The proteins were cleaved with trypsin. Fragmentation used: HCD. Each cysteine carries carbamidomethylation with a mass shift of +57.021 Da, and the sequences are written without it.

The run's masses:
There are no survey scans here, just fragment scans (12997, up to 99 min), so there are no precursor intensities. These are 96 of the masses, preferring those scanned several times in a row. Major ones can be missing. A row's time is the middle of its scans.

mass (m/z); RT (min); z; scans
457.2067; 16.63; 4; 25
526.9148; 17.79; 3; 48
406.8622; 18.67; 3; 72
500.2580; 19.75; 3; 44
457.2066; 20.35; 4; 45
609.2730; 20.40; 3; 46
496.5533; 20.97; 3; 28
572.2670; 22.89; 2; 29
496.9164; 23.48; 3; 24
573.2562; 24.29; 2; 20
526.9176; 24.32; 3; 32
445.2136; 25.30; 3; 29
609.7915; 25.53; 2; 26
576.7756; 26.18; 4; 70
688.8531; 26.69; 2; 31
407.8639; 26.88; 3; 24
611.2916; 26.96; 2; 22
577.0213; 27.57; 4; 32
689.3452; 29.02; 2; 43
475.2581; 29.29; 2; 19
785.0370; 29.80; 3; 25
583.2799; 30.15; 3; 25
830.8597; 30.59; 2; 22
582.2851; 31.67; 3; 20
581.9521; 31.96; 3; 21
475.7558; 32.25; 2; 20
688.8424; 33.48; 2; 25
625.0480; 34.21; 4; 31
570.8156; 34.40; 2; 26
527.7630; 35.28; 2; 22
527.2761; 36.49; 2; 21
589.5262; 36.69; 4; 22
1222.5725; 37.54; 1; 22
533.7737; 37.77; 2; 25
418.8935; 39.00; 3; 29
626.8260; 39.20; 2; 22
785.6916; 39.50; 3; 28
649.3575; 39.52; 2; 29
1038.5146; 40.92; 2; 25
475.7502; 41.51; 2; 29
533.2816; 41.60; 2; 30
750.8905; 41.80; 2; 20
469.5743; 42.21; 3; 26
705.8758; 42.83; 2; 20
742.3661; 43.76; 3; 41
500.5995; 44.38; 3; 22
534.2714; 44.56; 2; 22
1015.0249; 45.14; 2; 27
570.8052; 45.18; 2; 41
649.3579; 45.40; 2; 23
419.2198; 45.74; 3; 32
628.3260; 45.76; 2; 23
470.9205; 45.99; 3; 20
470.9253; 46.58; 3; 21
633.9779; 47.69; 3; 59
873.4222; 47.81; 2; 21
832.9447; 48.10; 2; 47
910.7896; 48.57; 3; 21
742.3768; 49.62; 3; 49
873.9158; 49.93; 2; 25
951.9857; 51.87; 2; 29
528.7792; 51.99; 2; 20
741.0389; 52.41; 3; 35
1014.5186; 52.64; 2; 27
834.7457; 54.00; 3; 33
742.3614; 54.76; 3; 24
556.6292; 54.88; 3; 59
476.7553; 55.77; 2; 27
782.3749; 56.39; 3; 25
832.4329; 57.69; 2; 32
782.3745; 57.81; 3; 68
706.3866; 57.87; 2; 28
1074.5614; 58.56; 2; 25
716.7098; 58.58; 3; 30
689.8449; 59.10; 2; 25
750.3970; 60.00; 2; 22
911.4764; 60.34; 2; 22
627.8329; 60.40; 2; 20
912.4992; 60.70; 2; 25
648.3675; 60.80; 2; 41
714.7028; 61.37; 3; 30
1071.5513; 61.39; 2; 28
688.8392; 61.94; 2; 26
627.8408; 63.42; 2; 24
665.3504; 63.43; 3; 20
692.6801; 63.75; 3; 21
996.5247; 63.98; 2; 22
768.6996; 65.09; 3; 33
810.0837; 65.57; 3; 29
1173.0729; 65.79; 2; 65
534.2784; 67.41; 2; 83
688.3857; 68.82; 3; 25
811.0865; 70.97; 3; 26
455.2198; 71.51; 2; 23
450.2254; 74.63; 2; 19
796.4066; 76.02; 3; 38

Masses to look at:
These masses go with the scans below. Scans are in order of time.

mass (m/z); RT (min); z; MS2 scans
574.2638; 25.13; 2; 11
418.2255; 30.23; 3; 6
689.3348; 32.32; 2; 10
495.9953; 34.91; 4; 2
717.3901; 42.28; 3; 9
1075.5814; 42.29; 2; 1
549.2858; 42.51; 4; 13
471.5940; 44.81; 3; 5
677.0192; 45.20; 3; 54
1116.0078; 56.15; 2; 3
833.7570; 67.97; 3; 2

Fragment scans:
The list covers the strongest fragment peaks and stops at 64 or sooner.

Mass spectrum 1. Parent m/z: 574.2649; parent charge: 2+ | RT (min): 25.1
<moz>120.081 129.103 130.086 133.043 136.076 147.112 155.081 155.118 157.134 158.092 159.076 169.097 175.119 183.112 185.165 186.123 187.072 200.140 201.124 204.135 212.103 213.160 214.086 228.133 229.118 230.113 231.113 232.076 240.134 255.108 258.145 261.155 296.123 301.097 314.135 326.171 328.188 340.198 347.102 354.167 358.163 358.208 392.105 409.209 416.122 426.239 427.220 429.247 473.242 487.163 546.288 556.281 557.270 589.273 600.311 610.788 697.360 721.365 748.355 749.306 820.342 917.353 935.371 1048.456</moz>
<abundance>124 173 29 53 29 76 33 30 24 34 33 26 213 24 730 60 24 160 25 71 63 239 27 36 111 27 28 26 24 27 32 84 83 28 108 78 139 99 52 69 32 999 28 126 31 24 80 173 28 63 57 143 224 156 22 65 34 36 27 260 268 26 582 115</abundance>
Peptide call: VLDACCAPGGK - near certain
Fragment annotation:
mz,ion
129.103,y(1)-H2O+
130.086,y(1)-NH3+
133.043,C(cam) immonium
147.112,y(1)+
155.081,internal-PG
159.076,internal-DA-CO
169.097,internal-AP
185.165,a(2)+
186.123,y(2)-H2O+
187.072,internal-DA
201.124,internal-LD-CO
204.135,y(2)+
212.103,internal-PGG
213.160,b(2)+
229.118,internal-LD
232.076,internal-AC
261.155,y(3)+
328.188,b(3)+
340.198,y(4)-H2O+
347.102,internal-DAC
358.208,y(4)+
392.105,internal-ACC
429.247,y(5)+
589.273,y(6)+
749.306,y(7)+
820.342,y(8)+
917.353,y(9)-H2O+
935.371,y(9)+
1048.456,y(10)+

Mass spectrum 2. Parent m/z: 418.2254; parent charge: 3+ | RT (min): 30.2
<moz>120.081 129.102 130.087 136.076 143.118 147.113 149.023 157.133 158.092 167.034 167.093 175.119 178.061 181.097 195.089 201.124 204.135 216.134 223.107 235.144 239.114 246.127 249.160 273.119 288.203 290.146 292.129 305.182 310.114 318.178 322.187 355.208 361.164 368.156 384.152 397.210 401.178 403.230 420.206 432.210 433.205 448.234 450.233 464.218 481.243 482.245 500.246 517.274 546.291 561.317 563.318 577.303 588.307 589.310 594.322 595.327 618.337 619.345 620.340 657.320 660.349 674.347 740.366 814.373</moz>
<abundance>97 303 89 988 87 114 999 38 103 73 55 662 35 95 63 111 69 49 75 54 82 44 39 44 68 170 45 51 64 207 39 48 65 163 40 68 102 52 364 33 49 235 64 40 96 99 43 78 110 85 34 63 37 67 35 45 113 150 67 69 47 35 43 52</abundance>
Peptide call: THEIIAANLDR - near certain
Fragment annotation:
mz,ion
158.092,y(1)-NH3+
175.119,y(1)+
239.114,b(2)+
273.119,y(2)-NH3+
290.146,y(2)+
368.156,b(3)+
403.230,y(3)+
481.243,b(4)+
500.246,y(4)-NH3+
517.274,y(4)+
588.307,y(5)+
594.322,b(5)+

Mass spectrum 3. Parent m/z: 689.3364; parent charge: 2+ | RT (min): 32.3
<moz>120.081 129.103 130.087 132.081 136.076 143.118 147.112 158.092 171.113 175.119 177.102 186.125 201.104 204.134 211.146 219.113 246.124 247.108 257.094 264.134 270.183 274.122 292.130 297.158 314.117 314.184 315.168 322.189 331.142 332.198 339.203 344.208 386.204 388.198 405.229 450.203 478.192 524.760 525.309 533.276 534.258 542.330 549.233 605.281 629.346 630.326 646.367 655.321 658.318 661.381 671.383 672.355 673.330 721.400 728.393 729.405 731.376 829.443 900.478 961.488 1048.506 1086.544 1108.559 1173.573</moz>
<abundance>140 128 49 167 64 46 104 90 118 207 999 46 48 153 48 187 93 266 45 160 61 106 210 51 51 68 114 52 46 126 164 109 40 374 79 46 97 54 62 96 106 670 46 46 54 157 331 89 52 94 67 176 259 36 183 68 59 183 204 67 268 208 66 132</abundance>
Peptide call: none found

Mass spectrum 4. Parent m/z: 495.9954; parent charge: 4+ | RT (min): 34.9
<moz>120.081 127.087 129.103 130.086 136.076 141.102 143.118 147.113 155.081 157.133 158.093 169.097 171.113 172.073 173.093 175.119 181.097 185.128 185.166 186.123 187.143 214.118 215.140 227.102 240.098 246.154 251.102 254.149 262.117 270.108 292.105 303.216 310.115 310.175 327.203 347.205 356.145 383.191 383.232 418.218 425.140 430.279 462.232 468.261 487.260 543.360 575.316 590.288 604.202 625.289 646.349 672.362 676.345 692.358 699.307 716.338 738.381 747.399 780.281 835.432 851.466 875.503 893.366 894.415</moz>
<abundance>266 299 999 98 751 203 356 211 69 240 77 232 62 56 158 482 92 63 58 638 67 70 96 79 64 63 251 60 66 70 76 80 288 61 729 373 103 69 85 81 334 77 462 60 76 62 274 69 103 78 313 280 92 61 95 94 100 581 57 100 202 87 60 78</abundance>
Peptide call: NVDGHDPEEIKTAIDTAR - near certain
Fragment annotation:
mz,ion
158.093,y(1)-NH3+
175.119,y(1)+
186.123,a(2)+
214.118,b(2)+
246.154,y(2)+
262.117,b(5)++
310.115,internal-DGH
347.205,y(3)+
356.145,internal-PEE
425.140,internal-DGHD
462.232,y(4)+
575.316,y(5)+
646.349,y(6)+
672.362,y(12)++
747.399,y(7)+
875.503,y(8)+

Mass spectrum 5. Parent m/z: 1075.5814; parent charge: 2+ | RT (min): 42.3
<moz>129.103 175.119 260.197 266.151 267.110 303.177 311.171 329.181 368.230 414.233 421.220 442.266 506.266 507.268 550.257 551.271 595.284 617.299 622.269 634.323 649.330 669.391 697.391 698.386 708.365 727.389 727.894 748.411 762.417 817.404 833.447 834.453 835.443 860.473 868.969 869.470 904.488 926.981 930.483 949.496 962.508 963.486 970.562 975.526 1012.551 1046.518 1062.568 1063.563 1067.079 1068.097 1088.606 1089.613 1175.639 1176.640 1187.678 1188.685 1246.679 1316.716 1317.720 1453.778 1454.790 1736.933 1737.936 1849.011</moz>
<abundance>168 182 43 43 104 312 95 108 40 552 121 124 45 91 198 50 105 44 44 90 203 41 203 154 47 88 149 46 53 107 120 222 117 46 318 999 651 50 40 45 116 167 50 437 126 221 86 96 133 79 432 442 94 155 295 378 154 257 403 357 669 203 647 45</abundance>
Peptide call: KVADPSVHEVLAPVIYEQR - near certain
Fragment annotation:
mz,ion
175.119,y(1)+
267.110,internal-HE
303.177,y(2)+
414.233,b(4)+
421.220,internal-PSVH
550.257,internal-PSVHE
595.284,y(4)+
649.330,internal-PSVHEV
669.391,a(7)+
697.391,b(7)+
708.365,y(5)+
727.389,y(12)++
727.894,y(12)++ isotope
834.453,b(8)+
868.969,y(15)++
904.488,y(7)+
963.486,b(9)+
975.526,y(8)+
1067.079,p-NH3++
1088.606,y(9)+
1089.613,y(9)+ isotope
1175.639,b(11)+
1187.678,y(10)+
1188.685,y(10)+ isotope
1246.679,b(12)+
1316.716,y(11)+
1317.720,y(11)+ isotope
1453.778,y(12)+
1736.933,y(15)+

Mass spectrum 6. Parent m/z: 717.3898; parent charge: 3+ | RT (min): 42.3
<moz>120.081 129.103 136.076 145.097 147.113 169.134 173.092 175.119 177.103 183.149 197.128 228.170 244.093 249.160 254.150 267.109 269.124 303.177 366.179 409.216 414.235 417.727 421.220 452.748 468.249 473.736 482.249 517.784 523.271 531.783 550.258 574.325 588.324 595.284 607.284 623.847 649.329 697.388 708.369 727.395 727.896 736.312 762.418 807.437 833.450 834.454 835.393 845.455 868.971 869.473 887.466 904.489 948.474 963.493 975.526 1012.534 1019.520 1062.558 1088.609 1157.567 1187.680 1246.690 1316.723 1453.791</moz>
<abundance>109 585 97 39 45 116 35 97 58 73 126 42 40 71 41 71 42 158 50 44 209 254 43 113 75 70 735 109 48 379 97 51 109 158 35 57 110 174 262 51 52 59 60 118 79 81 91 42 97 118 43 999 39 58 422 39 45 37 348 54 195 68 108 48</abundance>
Same neutral mass as scan 5, in a different charge state and at about the same time. The peaks in common include that scan's y(7)+, y(8)+, y(9)+, y(10)+, y(11)+, y(12)+, y(12)++ and y(15)++.
Peptide call: KVADPSVHEVLAPVIYEQR - near certain
Fragment annotation:
mz,ion
136.076,Y immonium
169.134,internal-PV-CO
175.119,y(1)+
197.128,internal-PV
228.170,b(2)+
267.109,internal-HE
303.177,y(2)+
366.179,internal-VHE
409.216,b(8)-NH3++
414.235,b(4)+
417.727,b(8)++
421.220,internal-PSVH
452.748,y(7)++
473.736,b(9)-NH3++
482.249,b(9)++
523.271,b(10)-NH3++
531.783,b(10)++
588.324,b(11)++
595.284,y(4)+
623.847,b(12)++
649.329,internal-PSVHEV
697.388,b(7)+
708.369,y(5)+
727.395,y(12)++
727.896,y(12)++ isotope
807.437,y(6)+
834.454,b(8)+
868.971,y(15)++
869.473,y(15)++ isotope
887.466,y(7)-NH3+
904.489,y(7)+
963.493,b(9)+
975.526,y(8)+
1062.558,b(10)+
1088.609,y(9)+
1187.680,y(10)+
1246.690,b(12)+
1316.723,y(11)+
1453.791,y(12)+

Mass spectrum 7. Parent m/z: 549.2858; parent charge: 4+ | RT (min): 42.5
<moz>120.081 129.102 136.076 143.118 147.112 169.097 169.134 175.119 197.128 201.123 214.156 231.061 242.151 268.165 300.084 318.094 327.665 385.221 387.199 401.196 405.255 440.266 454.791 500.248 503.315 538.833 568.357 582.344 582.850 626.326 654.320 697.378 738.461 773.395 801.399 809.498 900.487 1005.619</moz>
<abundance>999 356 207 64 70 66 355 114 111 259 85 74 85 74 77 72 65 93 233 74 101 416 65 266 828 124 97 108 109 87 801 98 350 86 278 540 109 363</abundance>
Peptide call: ETGIALAANPGIDGLFFTGSSR - toss-up
Fragment annotation:
mz,ion
120.081,F immonium
175.119,y(1)+
242.151,internal-GIA
268.165,internal-PGI
327.665,y(6)++
401.196,b(4)+
654.320,y(6)+
801.399,y(7)+

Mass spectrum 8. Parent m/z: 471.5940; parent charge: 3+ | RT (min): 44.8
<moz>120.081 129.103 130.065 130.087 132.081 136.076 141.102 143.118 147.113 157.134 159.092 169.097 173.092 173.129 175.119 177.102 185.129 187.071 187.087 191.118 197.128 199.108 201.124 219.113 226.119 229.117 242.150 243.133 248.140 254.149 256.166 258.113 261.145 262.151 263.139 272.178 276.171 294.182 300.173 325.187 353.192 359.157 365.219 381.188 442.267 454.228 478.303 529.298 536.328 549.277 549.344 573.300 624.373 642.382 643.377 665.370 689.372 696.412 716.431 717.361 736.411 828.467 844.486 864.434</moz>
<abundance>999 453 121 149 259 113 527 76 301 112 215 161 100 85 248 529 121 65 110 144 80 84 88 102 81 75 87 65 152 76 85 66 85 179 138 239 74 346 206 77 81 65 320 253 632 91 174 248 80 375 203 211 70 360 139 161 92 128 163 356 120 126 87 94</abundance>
Peptide call: SGVHPAPAFAIAFK - near certain
Fragment annotation:
mz,ion
120.081,F immonium
129.103,y(1)-H2O+
130.087,y(1)-NH3+
147.113,y(1)+
226.119,b(3)-H2O+
256.166,internal-AIA
276.171,y(2)-H2O+
294.182,y(2)+
353.192,a(4)+
365.219,y(3)+
381.188,b(4)+
478.303,y(4)+
549.277,b(6)+
549.344,y(5)+
689.372,a(8)+
696.412,y(6)+
717.361,b(8)+
864.434,b(9)+

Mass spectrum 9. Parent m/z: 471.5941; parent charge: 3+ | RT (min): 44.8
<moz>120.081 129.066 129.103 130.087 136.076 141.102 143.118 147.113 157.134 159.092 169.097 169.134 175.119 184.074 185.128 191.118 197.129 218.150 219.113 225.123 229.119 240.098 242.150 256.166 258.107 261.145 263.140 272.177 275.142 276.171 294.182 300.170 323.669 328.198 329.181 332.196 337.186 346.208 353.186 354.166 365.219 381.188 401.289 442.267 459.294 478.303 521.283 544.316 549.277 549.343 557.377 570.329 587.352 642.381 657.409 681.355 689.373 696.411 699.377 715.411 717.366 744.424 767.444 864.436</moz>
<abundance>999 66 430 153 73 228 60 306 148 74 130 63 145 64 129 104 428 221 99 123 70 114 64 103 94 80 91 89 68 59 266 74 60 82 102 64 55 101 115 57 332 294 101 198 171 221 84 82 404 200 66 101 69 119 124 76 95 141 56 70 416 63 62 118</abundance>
Same precursor as scan 8 and at about the same time. The peaks in common include that scan's b(8)+, b(9)+, y(1)+, y(2)+, y(3)+, y(4)+, y(5)+ and y(6)+.
Peptide call: SGVHPAPAFAIAFK - near certain
Fragment annotation:
mz,ion
120.081,F immonium
129.103,y(1)-H2O+
130.087,y(1)-NH3+
141.102,internal-PA-CO
147.113,y(1)+
157.134,internal-AI-CO
169.097,internal-PA
185.128,internal-AI
191.118,internal-AF-CO
219.113,internal-AF
256.166,internal-AIA
275.142,b(6)++
276.171,y(2)-H2O+
294.182,y(2)+
323.669,b(7)++
332.196,internal-FAI
337.186,internal-PAPA
365.219,y(3)+
381.188,b(4)+
478.303,y(4)+
521.283,a(6)+
549.277,b(6)+
549.343,y(5)+
689.373,a(8)+
696.411,y(6)+
717.366,b(8)+
767.444,y(7)+
864.436,b(9)+

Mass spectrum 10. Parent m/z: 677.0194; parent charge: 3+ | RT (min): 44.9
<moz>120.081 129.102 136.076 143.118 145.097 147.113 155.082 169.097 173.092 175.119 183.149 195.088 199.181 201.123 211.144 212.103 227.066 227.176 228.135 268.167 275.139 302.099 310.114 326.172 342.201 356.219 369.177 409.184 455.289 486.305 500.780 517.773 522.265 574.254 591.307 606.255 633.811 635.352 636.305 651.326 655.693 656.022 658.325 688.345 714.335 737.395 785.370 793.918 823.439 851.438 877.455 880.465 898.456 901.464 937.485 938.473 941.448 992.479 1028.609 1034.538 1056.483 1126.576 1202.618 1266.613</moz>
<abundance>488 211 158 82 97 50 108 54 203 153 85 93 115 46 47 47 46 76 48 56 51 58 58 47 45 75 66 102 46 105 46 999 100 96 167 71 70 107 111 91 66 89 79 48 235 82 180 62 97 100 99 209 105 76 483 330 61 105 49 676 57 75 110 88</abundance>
Peptide call: HGDVILKPLDGM[Oxidation]GGTSIFR - very likely
Fragment annotation:
mz,ion
120.081,F immonium
175.119,y(1)+
195.088,b(2)+
310.114,b(3)+
326.172,internal-PLD
409.184,b(4)+
522.265,b(5)+
633.811,y(12)++
635.352,b(6)+
655.693,p-CH4SO+++
656.022,p-CH4SO+++ isotope
737.395,y(7)+
877.455,y(9)-CH4SO+
941.448,y(9)+
992.479,y(10)-CH4SO+
1056.483,y(10)+
1202.618,y(12)-CH4SO+
1266.613,y(12)+

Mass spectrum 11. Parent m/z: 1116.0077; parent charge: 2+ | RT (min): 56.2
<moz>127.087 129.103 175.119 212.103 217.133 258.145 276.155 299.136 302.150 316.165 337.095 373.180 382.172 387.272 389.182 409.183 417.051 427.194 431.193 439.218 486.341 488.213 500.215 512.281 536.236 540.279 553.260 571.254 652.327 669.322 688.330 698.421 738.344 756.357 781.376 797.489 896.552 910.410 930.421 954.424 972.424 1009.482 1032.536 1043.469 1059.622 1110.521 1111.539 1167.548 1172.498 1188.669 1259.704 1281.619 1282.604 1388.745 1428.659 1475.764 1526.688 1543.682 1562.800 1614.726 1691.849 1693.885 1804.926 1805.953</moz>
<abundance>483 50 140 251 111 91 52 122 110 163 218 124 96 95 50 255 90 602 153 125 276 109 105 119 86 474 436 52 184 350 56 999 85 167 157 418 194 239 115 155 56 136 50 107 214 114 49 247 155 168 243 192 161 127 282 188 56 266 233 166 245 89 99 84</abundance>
Peptide call: VTDGPFADFNGTVEEVNYEK - near certain
Fragment annotation:
mz,ion
129.103,y(1)-H2O+
258.145,y(2)-H2O+
276.155,y(2)+
302.150,internal-GPF
316.165,internal-PFA
431.193,internal-PFAD
439.218,y(3)+
536.236,y(4)-NH3+
553.260,y(4)+
652.327,y(5)+
688.330,b(7)+
781.376,y(6)+
910.410,y(7)+
1009.482,y(8)+
1110.521,y(9)+
1167.548,y(10)+
1428.659,y(12)+
1543.682,y(13)+
1614.726,y(14)+

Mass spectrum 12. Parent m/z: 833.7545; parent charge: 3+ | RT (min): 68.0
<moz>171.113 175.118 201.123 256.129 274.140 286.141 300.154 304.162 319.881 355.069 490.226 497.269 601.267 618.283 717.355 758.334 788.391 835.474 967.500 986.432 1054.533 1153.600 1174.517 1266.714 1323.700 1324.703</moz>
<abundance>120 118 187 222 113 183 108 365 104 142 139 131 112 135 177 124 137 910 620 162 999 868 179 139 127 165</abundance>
Peptide call: GLDALLSGPTVTSLEEQAVQADER - very likely
Fragment annotation:
mz,ion
171.113,b(2)+
175.118,y(1)+
256.129,internal-GPT
286.141,b(3)+
300.154,internal-LDA
304.162,y(2)+
490.226,y(4)+
601.267,y(5)-NH3+
618.283,y(5)+
717.355,y(6)+
788.391,y(7)+
1174.517,y(10)+
Probable co-eluting peptide: SSVAGIVSPAYSNFIR (2+), giving b(3)+ 274.140, y(8)+ 967.500, y(9)+ 1054.533, y(10)+ 1153.600, y(12)+ 1323.700

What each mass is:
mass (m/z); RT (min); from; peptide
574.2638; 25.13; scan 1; VLDACCAPGGK
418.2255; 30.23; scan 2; THEIIAANLDR
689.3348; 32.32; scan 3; unknown
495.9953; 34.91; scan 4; NVDGHDPEEIKTAIDTAR
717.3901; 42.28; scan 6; KVADPSVHEVLAPVIYEQR
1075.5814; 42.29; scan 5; KVADPSVHEVLAPVIYEQR
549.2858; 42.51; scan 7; ETGIALAANPGIDGLFFTGSSR (only a guess)
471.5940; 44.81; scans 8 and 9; SGVHPAPAFAIAFK
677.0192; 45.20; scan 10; HGDVILKPLDGM[Oxidation]GGTSIFR
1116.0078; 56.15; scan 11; VTDGPFADFNGTVEEVNYEK
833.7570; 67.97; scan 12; GLDALLSGPTVTSLEEQAVQADER